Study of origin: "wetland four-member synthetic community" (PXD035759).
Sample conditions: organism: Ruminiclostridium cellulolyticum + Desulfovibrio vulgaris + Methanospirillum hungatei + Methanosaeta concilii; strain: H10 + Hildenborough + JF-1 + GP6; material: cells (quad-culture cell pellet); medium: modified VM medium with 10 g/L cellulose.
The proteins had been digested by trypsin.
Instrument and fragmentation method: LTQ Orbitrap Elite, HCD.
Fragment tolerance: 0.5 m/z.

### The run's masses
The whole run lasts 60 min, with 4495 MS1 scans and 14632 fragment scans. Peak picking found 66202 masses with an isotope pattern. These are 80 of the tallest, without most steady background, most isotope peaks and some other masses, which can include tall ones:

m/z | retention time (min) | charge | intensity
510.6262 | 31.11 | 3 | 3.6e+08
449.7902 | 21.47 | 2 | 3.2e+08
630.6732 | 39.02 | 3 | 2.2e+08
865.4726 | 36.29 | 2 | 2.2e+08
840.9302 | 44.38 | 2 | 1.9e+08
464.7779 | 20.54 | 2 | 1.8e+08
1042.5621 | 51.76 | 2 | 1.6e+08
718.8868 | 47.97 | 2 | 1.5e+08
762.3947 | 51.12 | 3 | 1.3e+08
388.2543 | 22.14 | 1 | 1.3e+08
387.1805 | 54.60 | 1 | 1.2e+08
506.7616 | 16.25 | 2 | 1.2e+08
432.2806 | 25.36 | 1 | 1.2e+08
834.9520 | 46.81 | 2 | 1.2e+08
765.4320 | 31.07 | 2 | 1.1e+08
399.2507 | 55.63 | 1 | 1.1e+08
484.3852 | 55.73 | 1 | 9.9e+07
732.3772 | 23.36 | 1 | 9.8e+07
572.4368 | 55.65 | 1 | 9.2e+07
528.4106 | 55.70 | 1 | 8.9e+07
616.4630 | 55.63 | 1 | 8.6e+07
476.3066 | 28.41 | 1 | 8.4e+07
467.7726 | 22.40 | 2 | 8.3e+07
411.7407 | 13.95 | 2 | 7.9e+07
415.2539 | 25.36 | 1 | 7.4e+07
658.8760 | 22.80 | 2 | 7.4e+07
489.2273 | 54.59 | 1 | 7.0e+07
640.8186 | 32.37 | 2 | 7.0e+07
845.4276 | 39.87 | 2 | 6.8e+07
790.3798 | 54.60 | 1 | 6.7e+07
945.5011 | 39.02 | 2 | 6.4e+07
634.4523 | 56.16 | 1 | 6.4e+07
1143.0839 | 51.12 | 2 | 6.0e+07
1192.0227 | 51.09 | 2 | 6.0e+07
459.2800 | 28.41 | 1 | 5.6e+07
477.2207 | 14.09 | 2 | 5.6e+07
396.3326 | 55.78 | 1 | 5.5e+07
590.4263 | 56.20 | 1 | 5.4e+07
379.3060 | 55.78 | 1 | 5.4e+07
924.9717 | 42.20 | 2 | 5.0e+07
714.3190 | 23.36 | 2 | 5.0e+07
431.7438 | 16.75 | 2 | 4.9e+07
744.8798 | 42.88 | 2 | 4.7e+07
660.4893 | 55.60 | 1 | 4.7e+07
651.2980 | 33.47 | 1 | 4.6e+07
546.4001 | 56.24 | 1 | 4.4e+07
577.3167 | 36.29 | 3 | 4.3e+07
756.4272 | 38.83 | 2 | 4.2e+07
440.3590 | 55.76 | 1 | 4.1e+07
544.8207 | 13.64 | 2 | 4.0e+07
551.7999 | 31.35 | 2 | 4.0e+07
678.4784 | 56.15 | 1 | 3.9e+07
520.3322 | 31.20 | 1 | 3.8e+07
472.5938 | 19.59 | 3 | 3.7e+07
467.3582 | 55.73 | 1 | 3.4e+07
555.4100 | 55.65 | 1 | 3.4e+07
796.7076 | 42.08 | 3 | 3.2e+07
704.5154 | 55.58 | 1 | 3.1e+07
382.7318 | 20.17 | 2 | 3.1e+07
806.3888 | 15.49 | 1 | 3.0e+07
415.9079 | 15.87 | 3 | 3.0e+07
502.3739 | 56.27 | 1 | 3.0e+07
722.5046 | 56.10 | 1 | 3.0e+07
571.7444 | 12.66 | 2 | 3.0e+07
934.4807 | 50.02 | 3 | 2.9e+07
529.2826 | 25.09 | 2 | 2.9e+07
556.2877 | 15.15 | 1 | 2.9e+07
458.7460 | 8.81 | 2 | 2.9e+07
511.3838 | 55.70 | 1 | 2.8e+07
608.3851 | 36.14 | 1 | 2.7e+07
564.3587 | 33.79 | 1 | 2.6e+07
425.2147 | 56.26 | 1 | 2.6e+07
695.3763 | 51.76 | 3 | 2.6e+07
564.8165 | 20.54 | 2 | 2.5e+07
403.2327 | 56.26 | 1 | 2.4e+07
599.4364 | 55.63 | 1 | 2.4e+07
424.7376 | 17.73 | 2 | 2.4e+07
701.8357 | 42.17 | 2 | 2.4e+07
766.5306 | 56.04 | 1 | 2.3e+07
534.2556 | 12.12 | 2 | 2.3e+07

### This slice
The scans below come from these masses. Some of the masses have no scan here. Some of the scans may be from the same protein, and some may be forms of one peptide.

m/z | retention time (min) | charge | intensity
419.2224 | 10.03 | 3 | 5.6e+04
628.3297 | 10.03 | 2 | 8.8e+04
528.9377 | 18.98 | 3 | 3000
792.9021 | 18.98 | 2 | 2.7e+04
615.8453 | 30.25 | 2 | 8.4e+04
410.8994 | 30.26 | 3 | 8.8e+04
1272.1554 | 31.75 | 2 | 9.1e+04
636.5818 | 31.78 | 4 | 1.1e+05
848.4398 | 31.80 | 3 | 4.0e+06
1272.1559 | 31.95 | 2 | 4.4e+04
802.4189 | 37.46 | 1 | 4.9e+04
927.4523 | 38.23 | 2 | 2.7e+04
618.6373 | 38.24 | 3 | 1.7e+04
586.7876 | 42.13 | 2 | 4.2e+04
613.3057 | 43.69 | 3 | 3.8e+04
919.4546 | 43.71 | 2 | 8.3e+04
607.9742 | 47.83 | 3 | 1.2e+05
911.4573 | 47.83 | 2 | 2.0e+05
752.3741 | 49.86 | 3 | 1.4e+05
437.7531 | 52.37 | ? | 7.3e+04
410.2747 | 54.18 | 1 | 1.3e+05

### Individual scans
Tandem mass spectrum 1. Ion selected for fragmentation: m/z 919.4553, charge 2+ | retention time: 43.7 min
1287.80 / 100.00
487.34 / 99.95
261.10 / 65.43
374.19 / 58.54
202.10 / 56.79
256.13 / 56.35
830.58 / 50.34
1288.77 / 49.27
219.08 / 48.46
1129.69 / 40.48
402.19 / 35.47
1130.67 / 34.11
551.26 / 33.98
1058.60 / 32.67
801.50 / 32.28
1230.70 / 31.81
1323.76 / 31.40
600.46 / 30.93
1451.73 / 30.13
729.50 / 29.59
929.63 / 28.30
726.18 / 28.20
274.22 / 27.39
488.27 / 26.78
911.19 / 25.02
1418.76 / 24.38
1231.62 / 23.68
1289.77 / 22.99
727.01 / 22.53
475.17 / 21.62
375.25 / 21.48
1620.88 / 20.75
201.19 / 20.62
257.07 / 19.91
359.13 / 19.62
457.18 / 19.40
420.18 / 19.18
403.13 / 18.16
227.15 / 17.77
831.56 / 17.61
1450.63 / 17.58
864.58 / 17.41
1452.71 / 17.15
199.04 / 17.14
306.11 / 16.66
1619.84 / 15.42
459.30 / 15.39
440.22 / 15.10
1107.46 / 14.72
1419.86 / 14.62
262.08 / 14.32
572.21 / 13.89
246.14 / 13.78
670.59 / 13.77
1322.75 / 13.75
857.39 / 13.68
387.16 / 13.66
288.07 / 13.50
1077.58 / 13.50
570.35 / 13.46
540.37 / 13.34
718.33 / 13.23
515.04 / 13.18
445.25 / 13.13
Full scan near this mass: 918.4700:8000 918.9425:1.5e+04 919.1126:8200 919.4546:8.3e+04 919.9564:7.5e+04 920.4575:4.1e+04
Fragment ions: 261.10 [y2], 374.19 [y3], 487.34 [y4], 600.46 [y5], 729.50 [y6], 830.58 [y7], 929.63 [y8], 1058.60 [y9], 1129.69 [y10], 1230.70 [y11], 1287.80 [y12], 1418.76 [y13], 1619.84 [y15], 219.08 [b2], 306.11 [b3], 420.18 [b4], 551.26 [b5], 201.19 [b2-H2O], 288.07 [b3-H2O], 402.19 [b4-H2O], 375.25 [y3 isotope], 488.27 [y4 isotope], 831.56 [y7 isotope], 1130.67 [y10 isotope], 1231.62 [y11 isotope], 1288.77 [y12 isotope], 1419.86 [y13 isotope]
Best hit: AM[Oxidation]SNMGTAEVTEILINK, 99%
From: Transcription termination factor Rho (rho, B8I1N0)

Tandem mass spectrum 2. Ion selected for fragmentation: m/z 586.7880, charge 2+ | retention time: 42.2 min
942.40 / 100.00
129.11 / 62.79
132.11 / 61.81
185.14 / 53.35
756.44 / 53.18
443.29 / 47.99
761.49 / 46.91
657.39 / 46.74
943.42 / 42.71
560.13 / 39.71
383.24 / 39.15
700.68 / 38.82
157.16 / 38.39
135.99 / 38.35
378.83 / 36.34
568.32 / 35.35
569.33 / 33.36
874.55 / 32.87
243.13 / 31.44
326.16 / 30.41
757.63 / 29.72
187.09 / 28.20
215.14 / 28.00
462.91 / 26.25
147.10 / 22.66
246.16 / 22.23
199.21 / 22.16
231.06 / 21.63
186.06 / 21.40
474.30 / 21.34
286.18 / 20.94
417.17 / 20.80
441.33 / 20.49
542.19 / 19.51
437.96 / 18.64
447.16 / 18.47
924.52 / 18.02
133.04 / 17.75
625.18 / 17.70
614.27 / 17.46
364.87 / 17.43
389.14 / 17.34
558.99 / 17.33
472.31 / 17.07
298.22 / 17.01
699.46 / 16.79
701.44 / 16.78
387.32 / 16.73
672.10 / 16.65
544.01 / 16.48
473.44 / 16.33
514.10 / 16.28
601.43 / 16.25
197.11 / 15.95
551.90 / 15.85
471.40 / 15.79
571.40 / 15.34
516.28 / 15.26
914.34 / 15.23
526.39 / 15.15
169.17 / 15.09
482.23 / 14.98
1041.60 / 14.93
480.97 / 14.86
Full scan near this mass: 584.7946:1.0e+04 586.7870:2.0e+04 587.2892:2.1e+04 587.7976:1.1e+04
Fragment ions: 132.11 [y1], 231.06 [y2], 516.28 [y5], 243.13 [b2], 560.13 [b5], 657.39 [b6], 756.44 [b7], 942.40 [b9], 542.19 [b5-H2O], 215.14 [a2], 417.17 [y4 or a4], 757.63 [b7 isotope], 943.42 [b9 isotope]
Best hit: IESDDPVEGVL, 99%
From: Transcription termination factor Rho (rho, B8I1N0)

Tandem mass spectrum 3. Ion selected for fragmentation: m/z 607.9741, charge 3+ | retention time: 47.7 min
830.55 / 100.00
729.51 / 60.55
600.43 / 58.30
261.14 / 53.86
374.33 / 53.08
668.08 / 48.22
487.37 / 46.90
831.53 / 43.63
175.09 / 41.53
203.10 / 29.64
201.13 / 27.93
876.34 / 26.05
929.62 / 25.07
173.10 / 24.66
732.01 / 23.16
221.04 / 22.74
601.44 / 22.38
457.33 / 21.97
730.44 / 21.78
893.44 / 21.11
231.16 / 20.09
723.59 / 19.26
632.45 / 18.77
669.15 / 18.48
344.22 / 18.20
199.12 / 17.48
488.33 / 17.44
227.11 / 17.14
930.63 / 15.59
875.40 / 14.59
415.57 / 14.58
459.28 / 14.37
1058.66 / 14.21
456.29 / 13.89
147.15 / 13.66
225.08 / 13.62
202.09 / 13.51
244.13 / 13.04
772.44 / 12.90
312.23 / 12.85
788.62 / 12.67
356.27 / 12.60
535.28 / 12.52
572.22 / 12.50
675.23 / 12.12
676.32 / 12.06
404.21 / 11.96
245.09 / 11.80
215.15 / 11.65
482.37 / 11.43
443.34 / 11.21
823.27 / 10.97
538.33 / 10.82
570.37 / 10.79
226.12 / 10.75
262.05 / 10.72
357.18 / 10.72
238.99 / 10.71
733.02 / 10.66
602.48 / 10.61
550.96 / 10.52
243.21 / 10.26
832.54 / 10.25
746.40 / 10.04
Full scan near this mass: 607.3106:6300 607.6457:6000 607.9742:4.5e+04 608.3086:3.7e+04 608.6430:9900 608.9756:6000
Compared with scan 1, this peptide measures about 16.00 Da lighter. Shared peaks include that scan's y2, y3, y4, y5, y6, y7, y8 and y9. Moved by the same mass: scan 1's b2 to 203.10, b4 to 404.21, b5 to 535.28.
Fragment ions: 147.15 [y1], 261.14 [y2], 374.33 [y3], 487.37 [y4], 600.43 [y5], 729.51 [y6], 830.55 [y7], 929.62 [y8], 1058.66 [y9], 203.10 [b2], 404.21 [b4], 535.28 [b5], 893.44 [b9], 668.08 [b13 2+], 243.21 [y2-H2O], 356.27 [y3-H2O], 875.40 [b9-H2O], 538.33 [b11-H2O 2+], 772.44 [b15-H2O 2+], 175.09 [a2], 244.13 [y2-NH3 or y4 2+], 876.34 [y16 2+ or b9-NH3], 488.33 [y4 isotope], 601.44 [y5 isotope], 730.44 [y6 isotope], 831.53 [y7 isotope], 930.63 [y8 isotope]
Best hit: AMSNMGTAEVTEILINK, 99%
From: Transcription termination factor Rho (rho, B8I1N0)

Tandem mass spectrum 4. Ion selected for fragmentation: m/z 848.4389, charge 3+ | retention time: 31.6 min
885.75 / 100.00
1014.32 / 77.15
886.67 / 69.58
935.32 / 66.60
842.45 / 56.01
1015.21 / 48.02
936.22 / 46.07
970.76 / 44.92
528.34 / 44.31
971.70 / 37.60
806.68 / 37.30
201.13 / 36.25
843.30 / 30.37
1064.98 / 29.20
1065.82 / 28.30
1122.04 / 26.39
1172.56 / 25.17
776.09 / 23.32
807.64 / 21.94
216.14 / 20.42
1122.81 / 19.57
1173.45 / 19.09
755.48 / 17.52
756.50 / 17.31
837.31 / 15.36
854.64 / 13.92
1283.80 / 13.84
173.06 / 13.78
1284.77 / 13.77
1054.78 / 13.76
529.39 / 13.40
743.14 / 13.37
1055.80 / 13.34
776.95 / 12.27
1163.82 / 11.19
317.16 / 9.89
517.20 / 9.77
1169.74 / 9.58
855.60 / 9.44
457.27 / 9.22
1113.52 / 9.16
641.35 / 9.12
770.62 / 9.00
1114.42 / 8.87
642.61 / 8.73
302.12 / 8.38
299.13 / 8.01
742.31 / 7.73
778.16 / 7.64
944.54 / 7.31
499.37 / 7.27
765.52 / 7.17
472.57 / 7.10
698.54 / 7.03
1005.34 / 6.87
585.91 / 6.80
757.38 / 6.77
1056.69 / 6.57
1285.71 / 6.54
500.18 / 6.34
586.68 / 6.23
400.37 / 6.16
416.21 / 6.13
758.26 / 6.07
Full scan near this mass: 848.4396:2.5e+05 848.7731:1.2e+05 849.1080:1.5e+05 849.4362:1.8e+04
Fragment ions: 216.14 [y3 2+], 528.34 [y4], 641.35 [y5], 755.48 [y6], 854.64 [y7], 1054.78 [y9], 1169.74 [y10], 1283.80 [y11], 642.61 [y11 2+], 806.68 [y15 2+], 885.75 [y17 2+], 935.32 [y18 2+], 970.76 [y19 2+], 1014.32 [y20 2+], 1064.98 [y21 2+], 1122.04 [y22 2+], 1172.56 [y23 2+], 201.13 [b2], 302.12 [b3], 416.21 [b4], 517.20 [b5], 499.37 [b5-H2O], 173.06 [a2], 529.39 [y4 isotope], 855.60 [y7 isotope], 1284.77 [y11 isotope]
Best hit: AETNTSAVSAGATVNDSIVNLPQRK, 99%
From: Transcription termination factor Rho (rho, B8I1N0)

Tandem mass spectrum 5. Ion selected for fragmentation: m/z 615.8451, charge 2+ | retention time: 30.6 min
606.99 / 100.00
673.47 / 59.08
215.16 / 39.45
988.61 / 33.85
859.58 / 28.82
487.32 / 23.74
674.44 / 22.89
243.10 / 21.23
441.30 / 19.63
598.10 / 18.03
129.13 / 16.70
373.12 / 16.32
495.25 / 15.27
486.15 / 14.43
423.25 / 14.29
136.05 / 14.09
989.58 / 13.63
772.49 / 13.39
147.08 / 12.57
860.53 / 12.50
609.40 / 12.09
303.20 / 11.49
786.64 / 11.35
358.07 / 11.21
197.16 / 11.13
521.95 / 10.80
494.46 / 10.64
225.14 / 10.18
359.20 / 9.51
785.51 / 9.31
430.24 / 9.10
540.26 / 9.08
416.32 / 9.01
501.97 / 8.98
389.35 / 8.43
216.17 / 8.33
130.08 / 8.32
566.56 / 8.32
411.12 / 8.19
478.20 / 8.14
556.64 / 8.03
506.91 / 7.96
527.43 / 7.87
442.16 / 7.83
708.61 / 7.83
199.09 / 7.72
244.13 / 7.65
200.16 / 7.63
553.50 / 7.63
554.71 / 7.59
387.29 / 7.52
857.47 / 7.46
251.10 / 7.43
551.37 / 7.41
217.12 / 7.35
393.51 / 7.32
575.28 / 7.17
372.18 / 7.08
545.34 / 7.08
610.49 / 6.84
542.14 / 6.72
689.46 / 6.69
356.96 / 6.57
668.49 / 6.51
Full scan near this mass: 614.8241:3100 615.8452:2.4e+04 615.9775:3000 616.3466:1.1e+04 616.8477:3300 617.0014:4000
Fragment ions: 147.08 [y1], 303.20 [y2], 416.32 [y3], 487.32 [y4], 673.47 [y5], 772.49 [y6], 859.58 [y7], 430.24 [y7 2+], 988.61 [y8], 551.37 [y9 2+], 243.10 [b2], 372.18 [b3], 129.13 [y1-H2O], 225.14 [b2-H2O], 540.26 [b5-H2O], 215.16 [a2], 606.99 [precursor-H2O 2+], 674.44 [y5 isotope], 860.53 [y7 isotope], 989.58 [y8 isotope]
Best hit: ELESVWAIRK, 99%
From: Transcription termination factor Rho (rho, B8I1N0)

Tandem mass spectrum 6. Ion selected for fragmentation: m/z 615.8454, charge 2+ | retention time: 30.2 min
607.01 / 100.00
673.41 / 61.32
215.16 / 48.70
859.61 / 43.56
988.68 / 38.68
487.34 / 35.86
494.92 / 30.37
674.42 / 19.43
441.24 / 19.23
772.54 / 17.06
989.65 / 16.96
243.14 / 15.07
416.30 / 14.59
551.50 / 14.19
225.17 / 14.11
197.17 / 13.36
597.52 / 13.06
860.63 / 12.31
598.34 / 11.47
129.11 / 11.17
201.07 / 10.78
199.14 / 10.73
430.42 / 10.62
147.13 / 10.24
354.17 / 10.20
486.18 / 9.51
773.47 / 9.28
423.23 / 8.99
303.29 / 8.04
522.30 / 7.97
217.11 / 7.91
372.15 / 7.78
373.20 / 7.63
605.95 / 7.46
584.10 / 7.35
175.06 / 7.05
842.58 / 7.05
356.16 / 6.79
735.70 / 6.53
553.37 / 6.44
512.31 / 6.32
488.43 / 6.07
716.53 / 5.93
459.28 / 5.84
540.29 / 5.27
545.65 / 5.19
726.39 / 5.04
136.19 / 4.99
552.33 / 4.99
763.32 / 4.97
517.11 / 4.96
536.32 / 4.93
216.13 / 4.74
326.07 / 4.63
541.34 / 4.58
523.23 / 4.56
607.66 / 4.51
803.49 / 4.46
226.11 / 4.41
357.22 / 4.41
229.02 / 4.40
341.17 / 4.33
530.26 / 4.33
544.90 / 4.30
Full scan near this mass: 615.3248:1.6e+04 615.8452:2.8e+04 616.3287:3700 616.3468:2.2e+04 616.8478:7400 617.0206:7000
The same precursor as scan 5 and at about the same time. Recurring here: that scan's y3, y4, y5, y6, y7, y7 2+, y8 and y9 2+.
Fragment ions: 147.13 [y1], 303.29 [y2], 416.30 [y3], 487.34 [y4], 673.41 [y5], 772.54 [y6], 859.61 [y7], 430.42 [y7 2+], 988.68 [y8], 494.92 [y8 2+], 551.50 [y9 2+], 243.14 [b2], 372.15 [b3], 459.28 [b4], 129.11 [y1-H2O], 842.58 [y7-NH3], 225.17 [b2-H2O], 354.17 [b3-H2O], 441.24 [b4-H2O], 540.29 [b5-H2O], 726.39 [b6-H2O], 215.16 [a2], 530.26 [a5], 607.01 [precursor-H2O 2+], 488.43 [y4 isotope], 674.42 [y5 isotope], 773.47 [y6 isotope], 860.63 [y7 isotope], 989.65 [y8 isotope]
Best hit: ELESVWAIRK, 99%
From: Transcription termination factor Rho (rho, B8I1N0)

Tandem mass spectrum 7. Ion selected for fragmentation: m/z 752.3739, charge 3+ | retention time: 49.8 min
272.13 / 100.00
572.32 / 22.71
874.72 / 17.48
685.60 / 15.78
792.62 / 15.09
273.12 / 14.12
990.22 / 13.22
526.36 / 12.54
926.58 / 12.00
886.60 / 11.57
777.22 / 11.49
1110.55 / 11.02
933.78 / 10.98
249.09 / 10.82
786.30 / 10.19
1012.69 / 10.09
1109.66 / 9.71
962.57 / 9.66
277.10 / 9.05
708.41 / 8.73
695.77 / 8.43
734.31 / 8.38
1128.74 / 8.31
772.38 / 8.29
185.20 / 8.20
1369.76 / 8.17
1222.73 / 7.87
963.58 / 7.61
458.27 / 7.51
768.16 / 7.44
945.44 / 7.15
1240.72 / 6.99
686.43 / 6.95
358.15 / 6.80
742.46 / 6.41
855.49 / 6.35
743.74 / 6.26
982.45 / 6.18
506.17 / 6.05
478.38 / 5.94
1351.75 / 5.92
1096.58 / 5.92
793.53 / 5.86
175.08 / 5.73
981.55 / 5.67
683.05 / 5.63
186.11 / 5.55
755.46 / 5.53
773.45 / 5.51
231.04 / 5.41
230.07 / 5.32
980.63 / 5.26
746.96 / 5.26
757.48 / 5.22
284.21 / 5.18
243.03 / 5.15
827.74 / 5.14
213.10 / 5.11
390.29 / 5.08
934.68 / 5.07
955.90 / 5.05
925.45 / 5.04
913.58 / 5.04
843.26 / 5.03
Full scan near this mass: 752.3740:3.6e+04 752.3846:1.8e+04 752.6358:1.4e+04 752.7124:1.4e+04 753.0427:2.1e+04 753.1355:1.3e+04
Fragment ions: 175.08 [y1], 272.13 [y2], 458.27 [y4], 572.32 [y5], 772.38 [y7], 886.60 [y8], 1128.74 [y10], 933.78 [y16 2+], 990.22 [y17 2+], 277.10 [b2], 390.29 [b3], 980.63 [b8], 1240.72 [b10], 1369.76 [b11], 786.30 [b13 2+], 755.46 [y7-NH3], 962.57 [b8-H2O], 1109.66 [b9-H2O], 1222.73 [b10-H2O], 1351.75 [b11-H2O], 249.09 [a2], 685.60 [b11 2+ or y6], 1110.55 [y10-H2O or b9-NH3]
Best hit: EFLINHPEFLENSLNADPR, 99%
From: Orotate phosphoribosyltransferase (Ccel_0620, B8I777)

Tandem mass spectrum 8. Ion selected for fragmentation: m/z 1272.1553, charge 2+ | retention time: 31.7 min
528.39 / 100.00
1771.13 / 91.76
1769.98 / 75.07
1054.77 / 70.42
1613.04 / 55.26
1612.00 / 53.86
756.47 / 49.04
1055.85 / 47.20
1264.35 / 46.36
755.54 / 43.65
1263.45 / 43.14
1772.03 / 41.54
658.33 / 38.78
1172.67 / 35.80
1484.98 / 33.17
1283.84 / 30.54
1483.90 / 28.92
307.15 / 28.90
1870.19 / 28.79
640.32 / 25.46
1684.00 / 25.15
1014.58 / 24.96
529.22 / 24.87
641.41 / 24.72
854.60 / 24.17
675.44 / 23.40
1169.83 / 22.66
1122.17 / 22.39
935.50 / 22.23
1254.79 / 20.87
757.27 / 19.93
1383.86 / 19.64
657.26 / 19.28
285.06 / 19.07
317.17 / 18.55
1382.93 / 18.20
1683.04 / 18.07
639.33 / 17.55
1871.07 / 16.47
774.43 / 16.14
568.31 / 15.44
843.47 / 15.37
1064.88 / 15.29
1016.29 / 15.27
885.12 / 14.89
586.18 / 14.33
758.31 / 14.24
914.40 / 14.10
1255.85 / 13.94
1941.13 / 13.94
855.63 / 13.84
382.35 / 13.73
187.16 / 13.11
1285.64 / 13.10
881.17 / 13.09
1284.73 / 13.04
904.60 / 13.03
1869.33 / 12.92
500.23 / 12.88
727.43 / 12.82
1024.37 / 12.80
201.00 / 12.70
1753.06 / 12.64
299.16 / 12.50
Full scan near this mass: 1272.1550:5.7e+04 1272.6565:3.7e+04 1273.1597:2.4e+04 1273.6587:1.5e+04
The same neutral mass as scan 4, in a different charge state and at about the same time. Recurring here: scan 4's y4, y6, y7, y9, y10, y11 and y21 2+.
Fragment ions: 528.39 [y4], 755.54 [y6], 854.60 [y7], 1054.77 [y9], 1169.83 [y10], 1283.84 [y11], 1382.93 [y12], 1483.90 [y13], 1612.00 [y15], 1683.04 [y16], 1769.98 [y17], 1064.88 [y21 2+], 675.44 [b7], 774.43 [b8], 1753.06 [y17-NH3], 500.23 [b5-NH3], 586.18 [b6-H2O], 657.26 [b7-H2O], 658.33 [b7-NH3], 756.47 [b8-H2O], 843.47 [b9-H2O], 914.40 [b10-H2O], 904.60 [a10], 1263.45 [precursor-H2O 2+], 529.22 [y4 isotope], 855.63 [y7 isotope], 1055.85 [y9 isotope], 1284.73 [y11 isotope], 1383.86 [y12 isotope], 1484.98 [y13 isotope], 1613.04 [y15 isotope], 1771.13 [y17 isotope]
Best hit: AETNTSAVSAGATVNDSIVNLPQRK, 99%
From: Transcription termination factor Rho (rho, B8I1N0)

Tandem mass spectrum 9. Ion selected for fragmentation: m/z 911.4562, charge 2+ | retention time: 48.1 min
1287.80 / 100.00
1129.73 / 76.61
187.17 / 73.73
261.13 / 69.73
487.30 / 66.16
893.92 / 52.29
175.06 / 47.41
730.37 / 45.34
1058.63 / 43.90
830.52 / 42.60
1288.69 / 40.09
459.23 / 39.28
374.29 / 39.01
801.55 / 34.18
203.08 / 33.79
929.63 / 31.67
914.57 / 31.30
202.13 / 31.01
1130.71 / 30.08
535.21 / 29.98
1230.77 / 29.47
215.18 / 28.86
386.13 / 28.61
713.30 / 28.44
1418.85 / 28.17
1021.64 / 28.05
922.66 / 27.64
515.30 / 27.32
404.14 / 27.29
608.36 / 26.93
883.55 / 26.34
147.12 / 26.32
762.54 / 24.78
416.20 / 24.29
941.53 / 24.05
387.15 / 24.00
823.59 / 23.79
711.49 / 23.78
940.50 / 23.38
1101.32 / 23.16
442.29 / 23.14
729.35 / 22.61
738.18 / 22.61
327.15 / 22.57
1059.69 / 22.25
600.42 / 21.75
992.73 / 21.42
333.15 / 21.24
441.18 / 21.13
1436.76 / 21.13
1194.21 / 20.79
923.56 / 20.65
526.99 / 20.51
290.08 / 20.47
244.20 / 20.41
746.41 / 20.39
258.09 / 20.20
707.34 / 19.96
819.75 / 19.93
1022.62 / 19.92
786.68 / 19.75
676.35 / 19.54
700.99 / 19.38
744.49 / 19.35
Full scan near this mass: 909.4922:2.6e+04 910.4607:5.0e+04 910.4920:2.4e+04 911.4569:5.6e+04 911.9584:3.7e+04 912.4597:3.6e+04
The same neutral mass as scan 3, at another charge and at about the same time. Shared peaks include that scan's y2, y3, y4, y5, y6, y7, y8 and y9.
Fragment ions: 147.12 [y1], 261.13 [y2], 374.29 [y3], 487.30 [y4], 600.42 [y5], 729.35 [y6], 830.52 [y7], 929.63 [y8], 1058.63 [y9], 1129.73 [y10], 1230.77 [y11], 1287.80 [y12], 1418.85 [y13], 203.08 [b2], 290.08 [b3], 404.14 [b4], 535.21 [b5], 244.20 [y2-NH3], 711.49 [y6-H2O], 386.13 [b4-H2O], 676.35 [b7-NH3], 746.41 [b8-H2O], 175.06 [a2], 1059.69 [y9 isotope], 1130.71 [y10 isotope], 1288.69 [y12 isotope]
Best hit: AMSNMGTAEVTEILINK, 99%
From: Transcription termination factor Rho (rho, B8I1N0)

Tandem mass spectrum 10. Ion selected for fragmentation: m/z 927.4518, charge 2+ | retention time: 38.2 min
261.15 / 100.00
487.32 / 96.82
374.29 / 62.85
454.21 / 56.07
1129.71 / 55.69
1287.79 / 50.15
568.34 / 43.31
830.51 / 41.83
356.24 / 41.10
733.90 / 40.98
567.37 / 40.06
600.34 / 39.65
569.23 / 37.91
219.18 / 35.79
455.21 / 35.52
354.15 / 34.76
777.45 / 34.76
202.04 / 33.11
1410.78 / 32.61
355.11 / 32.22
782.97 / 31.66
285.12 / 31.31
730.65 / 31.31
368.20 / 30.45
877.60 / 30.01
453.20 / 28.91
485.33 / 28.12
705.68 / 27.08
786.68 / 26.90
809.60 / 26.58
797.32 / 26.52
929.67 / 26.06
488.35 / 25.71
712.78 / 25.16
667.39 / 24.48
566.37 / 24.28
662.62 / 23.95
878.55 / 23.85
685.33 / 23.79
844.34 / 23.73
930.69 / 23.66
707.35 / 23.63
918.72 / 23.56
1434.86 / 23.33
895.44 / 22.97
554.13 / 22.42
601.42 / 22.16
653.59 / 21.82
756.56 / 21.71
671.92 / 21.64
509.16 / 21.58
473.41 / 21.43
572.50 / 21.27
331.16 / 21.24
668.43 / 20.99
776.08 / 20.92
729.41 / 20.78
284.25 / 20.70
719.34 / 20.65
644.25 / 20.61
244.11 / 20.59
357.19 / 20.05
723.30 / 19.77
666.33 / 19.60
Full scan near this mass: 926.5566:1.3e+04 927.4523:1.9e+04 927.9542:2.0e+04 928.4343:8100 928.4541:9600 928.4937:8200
Compared with scan 1, the neutral mass is about 15.99 Da heavier. The peaks in common include that scan's y3, y4, y5, y6, y7, y8, y10 and y12. Shifted by that mass: that scan's b5 to 567.37, y13 to 1434.86.
Fragment ions: 261.15 [y2], 374.29 [y3], 487.32 [y4], 600.34 [y5], 729.41 [y6], 830.51 [y7], 929.67 [y8], 1129.71 [y10], 1287.79 [y12], 1434.86 [y13], 219.18 [b2], 567.37 [b5], 244.11 [y2-NH3], 356.24 [y3-H2O], 809.60 [y15-H2O 2+], 707.35 [b7-H2O], 918.72 [precursor-H2O 2+], 488.35 [y4 isotope]
Best hit: AM[Oxidation]SNM[Oxidation]GTAEVTEILINK, 99%
From: Transcription termination factor Rho (rho, B8I1N0)

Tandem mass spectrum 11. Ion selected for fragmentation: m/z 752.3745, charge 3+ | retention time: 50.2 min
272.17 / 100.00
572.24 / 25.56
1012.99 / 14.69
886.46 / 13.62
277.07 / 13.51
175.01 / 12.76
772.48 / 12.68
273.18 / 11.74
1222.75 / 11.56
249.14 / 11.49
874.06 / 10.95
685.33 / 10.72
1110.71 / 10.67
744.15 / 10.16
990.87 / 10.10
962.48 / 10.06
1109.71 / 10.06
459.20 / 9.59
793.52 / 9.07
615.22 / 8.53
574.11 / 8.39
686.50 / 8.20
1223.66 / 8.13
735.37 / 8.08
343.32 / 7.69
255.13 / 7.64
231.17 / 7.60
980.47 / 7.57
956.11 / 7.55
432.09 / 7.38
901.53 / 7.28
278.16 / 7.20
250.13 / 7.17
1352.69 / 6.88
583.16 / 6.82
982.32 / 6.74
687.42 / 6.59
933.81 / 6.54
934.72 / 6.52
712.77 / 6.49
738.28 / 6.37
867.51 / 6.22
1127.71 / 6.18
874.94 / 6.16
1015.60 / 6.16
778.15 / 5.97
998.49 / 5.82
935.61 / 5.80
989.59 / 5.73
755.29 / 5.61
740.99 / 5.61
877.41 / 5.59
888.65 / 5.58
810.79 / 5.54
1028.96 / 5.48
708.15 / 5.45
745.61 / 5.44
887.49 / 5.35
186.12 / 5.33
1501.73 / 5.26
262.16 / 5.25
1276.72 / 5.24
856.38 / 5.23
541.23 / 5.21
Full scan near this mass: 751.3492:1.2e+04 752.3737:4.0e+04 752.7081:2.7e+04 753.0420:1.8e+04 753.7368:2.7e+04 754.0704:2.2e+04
The same precursor as scan 7 and at about the same time. Recurring here: that scan's b2, b8, y1, y2, y5, y7 and y8.
Fragment ions: 175.01 [y1], 272.17 [y2], 572.24 [y5], 685.33 [y6], 343.32 [y6 2+], 772.48 [y7], 886.46 [y8], 1015.60 [y9], 1501.73 [y13], 877.41 [y15 2+], 277.07 [b2], 980.47 [b8], 255.13 [y2-NH3], 755.29 [y7-NH3], 962.48 [b8-H2O], 1352.69 [b11-NH3], 249.14 [a2], 887.49 [y8 isotope]
Best hit: EFLINHPEFLENSLNADPR, 99%
From: Orotate phosphoribosyltransferase (Ccel_0620, B8I777)

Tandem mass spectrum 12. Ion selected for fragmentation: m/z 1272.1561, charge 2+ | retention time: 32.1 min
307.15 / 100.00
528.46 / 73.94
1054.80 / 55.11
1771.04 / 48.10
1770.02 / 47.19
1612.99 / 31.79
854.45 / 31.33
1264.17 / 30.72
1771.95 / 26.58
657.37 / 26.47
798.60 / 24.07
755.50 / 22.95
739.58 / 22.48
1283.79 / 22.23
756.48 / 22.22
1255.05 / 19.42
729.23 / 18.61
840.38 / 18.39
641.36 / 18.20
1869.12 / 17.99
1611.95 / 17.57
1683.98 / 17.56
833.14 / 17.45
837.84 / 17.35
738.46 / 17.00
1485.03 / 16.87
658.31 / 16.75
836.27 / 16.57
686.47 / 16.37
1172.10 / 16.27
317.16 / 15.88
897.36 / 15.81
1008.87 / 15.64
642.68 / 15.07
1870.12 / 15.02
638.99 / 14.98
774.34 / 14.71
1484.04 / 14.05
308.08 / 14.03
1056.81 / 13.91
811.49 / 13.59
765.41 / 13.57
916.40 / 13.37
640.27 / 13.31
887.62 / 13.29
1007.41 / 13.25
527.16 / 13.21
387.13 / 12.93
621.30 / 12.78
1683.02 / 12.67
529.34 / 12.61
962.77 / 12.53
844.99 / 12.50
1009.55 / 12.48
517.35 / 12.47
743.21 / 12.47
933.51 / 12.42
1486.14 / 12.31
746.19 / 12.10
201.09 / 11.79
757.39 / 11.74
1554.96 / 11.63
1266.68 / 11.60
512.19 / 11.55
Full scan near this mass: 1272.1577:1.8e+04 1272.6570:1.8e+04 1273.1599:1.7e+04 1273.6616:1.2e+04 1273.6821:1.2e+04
Same precursor as scan 8 and at about the same time. Recurring here: scan 8's y4, y6, y7, y9, y11, y15, y16 and y17.
Fragment ions: 528.46 [y4], 641.36 [y5], 755.50 [y6], 854.45 [y7], 1054.80 [y9], 1283.79 [y11], 1554.96 [y14], 1611.95 [y15], 1683.02 [y16], 1770.02 [y17], 1869.12 [y18], 1172.10 [y23 2+], 201.09 [b2], 517.35 [b5], 774.34 [b8], 738.46 [y6-NH3], 1266.68 [y11-NH3], 833.14 [y16-H2O 2+], 657.37 [b7-H2O], 529.34 [y4 isotope], 1771.04 [y17 isotope], 1870.12 [y18 isotope]
Best hit: AETNTSAVSAGATVNDSIVNLPQRK, 99%
From: Transcription termination factor Rho (rho, B8I1N0)

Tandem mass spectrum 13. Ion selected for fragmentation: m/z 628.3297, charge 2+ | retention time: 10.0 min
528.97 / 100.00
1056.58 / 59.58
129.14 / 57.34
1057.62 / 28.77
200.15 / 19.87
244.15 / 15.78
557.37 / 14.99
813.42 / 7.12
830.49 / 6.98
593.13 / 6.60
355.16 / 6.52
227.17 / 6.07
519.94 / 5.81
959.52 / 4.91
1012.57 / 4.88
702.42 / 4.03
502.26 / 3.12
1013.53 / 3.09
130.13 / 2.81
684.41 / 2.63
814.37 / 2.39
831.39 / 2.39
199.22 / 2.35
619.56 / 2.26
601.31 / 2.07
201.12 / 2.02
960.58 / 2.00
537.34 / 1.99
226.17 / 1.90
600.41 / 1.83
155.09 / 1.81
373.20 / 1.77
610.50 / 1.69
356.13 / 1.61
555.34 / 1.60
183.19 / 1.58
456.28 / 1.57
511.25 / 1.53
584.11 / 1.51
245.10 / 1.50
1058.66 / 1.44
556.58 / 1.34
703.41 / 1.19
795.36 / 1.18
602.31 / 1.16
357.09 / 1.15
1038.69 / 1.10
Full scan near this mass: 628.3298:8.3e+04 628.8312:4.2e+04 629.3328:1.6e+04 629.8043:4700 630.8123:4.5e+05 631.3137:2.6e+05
Fragment ions: 244.15 [y2], 373.20 [y3], 502.26 [y4], 601.31 [y5], 702.42 [y6], 830.49 [y7], 959.52 [y8], 1056.58 [y9], 528.97 [y9 2+], 593.13 [y10 2+], 200.15 [b2], 1012.57 [b9], 129.14 [y1-H2O], 227.17 [y2-NH3], 355.16 [y3-H2O], 684.41 [y6-H2O], 813.42 [y7-NH3], 519.94 [y9-H2O 2+], 183.19 [b2-NH3], 619.56 [precursor-H2O 2+], 703.41 [y6 isotope], 814.37 [y7-NH3 isotope], 831.39 [y7 isotope], 960.58 [y8 isotope], 1013.53 [b9 isotope], 1057.62 [y9 isotope]
Best hit: AKPEQTVEQ[Deamidated]PK, 99%
From: Transcription termination factor Rho (rho, B8I1N0)

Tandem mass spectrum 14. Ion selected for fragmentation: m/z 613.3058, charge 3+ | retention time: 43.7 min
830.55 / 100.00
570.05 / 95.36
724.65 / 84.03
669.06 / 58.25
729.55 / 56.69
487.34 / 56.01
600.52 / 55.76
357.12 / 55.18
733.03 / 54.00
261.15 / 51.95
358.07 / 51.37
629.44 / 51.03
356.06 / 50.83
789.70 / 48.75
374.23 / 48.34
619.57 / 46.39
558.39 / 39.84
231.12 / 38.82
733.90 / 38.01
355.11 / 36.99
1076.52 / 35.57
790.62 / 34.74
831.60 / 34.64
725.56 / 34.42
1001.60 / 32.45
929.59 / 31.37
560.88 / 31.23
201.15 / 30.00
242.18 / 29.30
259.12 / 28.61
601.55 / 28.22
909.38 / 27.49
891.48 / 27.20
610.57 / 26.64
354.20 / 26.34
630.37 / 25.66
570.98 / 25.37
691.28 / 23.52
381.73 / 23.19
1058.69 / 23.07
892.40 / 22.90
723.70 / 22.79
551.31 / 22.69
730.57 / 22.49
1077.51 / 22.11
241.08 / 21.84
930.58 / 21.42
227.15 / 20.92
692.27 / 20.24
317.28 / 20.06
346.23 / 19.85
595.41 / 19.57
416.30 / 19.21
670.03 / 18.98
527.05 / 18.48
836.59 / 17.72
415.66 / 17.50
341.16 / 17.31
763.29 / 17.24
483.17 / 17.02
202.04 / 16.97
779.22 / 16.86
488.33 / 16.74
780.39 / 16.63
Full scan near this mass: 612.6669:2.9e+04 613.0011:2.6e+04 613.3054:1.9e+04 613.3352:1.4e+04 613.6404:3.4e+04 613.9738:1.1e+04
The same neutral mass as scan 1, in a different charge state and at about the same time. The peaks in common include that scan's y2, y3, y4, y5, y6, y7, y8 and y9.
Fragment ions: 261.15 [y2], 374.23 [y3], 487.34 [y4], 600.52 [y5], 729.55 [y6], 830.55 [y7], 929.59 [y8], 1058.69 [y9], 551.31 [b5], 909.38 [b9], 733.03 [b14 2+], 789.70 [b15 2+], 201.15 [b2-H2O], 691.28 [b7-H2O], 763.29 [b8-NH3], 381.73 [b8-H2O 2+], 488.33 [y4 isotope], 601.55 [y5 isotope], 730.57 [y6 isotope], 831.60 [y7 isotope], 930.58 [y8 isotope]
Best hit: AM[Oxidation]SNMGTAEVTEILINK, 60%; or AMSNM[Oxidation]GTAEVTEILINK, 35%
The doubt is over which residue is modified.
From: Transcription termination factor Rho (rho, B8I1N0)

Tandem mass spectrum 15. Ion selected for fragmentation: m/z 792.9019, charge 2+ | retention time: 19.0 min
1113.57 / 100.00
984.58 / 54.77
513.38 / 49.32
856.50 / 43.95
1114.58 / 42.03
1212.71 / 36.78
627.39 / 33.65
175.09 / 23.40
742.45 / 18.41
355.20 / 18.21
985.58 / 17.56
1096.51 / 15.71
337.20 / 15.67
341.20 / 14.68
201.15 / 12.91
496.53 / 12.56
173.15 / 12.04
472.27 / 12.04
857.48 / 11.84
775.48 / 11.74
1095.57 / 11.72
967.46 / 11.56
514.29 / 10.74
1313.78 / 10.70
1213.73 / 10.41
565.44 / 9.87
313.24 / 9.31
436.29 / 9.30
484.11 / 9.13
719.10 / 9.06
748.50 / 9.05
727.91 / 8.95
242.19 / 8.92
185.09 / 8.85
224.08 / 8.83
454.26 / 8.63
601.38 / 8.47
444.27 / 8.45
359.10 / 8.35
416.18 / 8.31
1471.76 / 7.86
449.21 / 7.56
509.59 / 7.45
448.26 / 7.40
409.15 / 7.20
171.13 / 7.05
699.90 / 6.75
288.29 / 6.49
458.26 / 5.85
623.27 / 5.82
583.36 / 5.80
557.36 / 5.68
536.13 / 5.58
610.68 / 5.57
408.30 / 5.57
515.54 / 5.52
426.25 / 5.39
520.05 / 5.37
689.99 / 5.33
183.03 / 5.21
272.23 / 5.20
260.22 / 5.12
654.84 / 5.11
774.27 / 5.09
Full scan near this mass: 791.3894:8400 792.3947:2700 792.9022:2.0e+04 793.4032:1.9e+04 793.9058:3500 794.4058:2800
Fragment ions: 175.09 [y1], 288.29 [y2], 416.18 [y3], 513.38 [y4], 627.39 [y5], 742.45 [y6], 856.50 [y7], 984.58 [y8], 1113.57 [y9], 557.36 [y9 2+], 1212.71 [y10], 1313.78 [y11], 1471.76 [y13], 171.13 [b2], 272.23 [b3], 472.27 [b5], 601.38 [b6], 967.46 [y8-NH3], 1095.57 [y9-H2O], 1096.51 [y9-NH3], 355.20 [b4-H2O], 454.26 [b5-H2O], 583.36 [b6-H2O], 444.27 [a5], 514.29 [y4 isotope], 857.48 [y7 isotope], 985.58 [y8 isotope], 1114.58 [y9 isotope], 1213.73 [y10 isotope]
Best hit: IGTTVEQNDNPQIR, 99%
From: Large ribosomal subunit protein uL30 (rpmD, B8I7Z7)

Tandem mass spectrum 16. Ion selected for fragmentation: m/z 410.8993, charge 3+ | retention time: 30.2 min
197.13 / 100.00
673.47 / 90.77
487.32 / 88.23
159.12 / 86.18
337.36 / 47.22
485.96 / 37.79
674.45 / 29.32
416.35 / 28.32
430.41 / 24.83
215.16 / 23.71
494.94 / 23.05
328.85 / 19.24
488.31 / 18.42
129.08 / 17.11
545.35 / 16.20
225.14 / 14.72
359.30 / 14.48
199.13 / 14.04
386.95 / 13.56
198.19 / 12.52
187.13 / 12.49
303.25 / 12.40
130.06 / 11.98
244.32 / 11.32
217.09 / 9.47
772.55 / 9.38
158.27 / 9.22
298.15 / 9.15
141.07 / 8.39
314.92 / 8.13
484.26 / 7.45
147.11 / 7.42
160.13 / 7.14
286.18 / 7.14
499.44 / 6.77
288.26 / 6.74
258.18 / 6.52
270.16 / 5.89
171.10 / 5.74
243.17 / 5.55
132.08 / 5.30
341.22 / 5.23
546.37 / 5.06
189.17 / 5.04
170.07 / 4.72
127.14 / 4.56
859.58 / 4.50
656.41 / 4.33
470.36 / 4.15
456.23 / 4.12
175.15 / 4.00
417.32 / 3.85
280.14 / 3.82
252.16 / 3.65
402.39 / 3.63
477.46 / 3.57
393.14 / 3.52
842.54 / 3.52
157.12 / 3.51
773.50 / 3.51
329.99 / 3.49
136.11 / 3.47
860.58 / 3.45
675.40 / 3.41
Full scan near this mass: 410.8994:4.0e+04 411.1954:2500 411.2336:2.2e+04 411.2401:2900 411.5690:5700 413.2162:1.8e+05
Same neutral mass as scan 6, in a different charge state and at about the same time. The peaks in common include that scan's y2, y3, y4, y5, y6, y7, y7 2+ and y8 2+.
Fragment ions: 147.11 [y1], 303.25 [y2], 416.35 [y3], 487.32 [y4], 244.32 [y4 2+], 673.47 [y5], 337.36 [y5 2+], 772.55 [y6], 386.95 [y6 2+], 859.58 [y7], 430.41 [y7 2+], 494.94 [y8 2+], 243.17 [b2], 129.08 [y1-H2O], 286.18 [y2-NH3], 470.36 [y4-NH3], 485.96 [y8-H2O 2+], 215.16 [a2], 225.14 [b2-H2O or y5 3+], 159.12 [imm. W], 417.32 [y3 isotope], 488.31 [y4 isotope], 674.45 [y5 isotope], 773.50 [y6 isotope]
Best hit: ELESVWAIRK, 99%
From: Transcription termination factor Rho (rho, B8I1N0)

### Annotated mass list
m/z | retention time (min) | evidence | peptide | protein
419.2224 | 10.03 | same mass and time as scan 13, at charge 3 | AKPEQTVEQ[Deamidated]PK | rho
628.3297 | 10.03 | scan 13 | AKPEQTVEQ[Deamidated]PK | rho
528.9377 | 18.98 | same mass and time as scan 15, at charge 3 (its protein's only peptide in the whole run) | IGTTVEQNDNPQIR | rpmD (rests on one peptide)
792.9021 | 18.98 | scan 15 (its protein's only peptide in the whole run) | IGTTVEQNDNPQIR | rpmD (rests on one peptide)
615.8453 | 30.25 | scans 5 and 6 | ELESVWAIRK | rho
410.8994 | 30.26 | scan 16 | ELESVWAIRK | rho
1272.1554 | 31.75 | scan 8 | AETNTSAVSAGATVNDSIVNLPQRK | rho
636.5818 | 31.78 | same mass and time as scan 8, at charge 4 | AETNTSAVSAGATVNDSIVNLPQRK | rho
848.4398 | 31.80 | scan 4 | AETNTSAVSAGATVNDSIVNLPQRK | rho
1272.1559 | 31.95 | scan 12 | AETNTSAVSAGATVNDSIVNLPQRK | rho
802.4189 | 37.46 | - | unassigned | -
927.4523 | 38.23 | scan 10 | AM[Oxidation]SNM[Oxidation]GTAEVTEILINK | rho
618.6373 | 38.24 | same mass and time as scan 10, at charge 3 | AM[Oxidation]SNM[Oxidation]GTAEVTEILINK | rho
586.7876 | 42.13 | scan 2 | IESDDPVEGVL | rho
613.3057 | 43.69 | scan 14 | AM[Oxidation]SNMGTAEVTEILINK (site uncertain) | rho
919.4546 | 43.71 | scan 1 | AM[Oxidation]SNMGTAEVTEILINK | rho
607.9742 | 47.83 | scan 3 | AMSNMGTAEVTEILINK | rho
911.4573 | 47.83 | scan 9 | AMSNMGTAEVTEILINK | rho
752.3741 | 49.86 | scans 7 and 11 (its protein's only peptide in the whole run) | EFLINHPEFLENSLNADPR | Orotate phosphoribosyltransferase (B8I777) (rests on one peptide)
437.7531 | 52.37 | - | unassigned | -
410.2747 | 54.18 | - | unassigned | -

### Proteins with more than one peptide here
- Scans 1, 2, 3, 4, 5, 6, 8, 9, 10, 12, 13, 14 and 16: 5 peptides of Transcription termination factor Rho (rho, B8I1N0). These scans cover residues 181-205, 209-219, 312-322 and 638-664 of its 690 residues.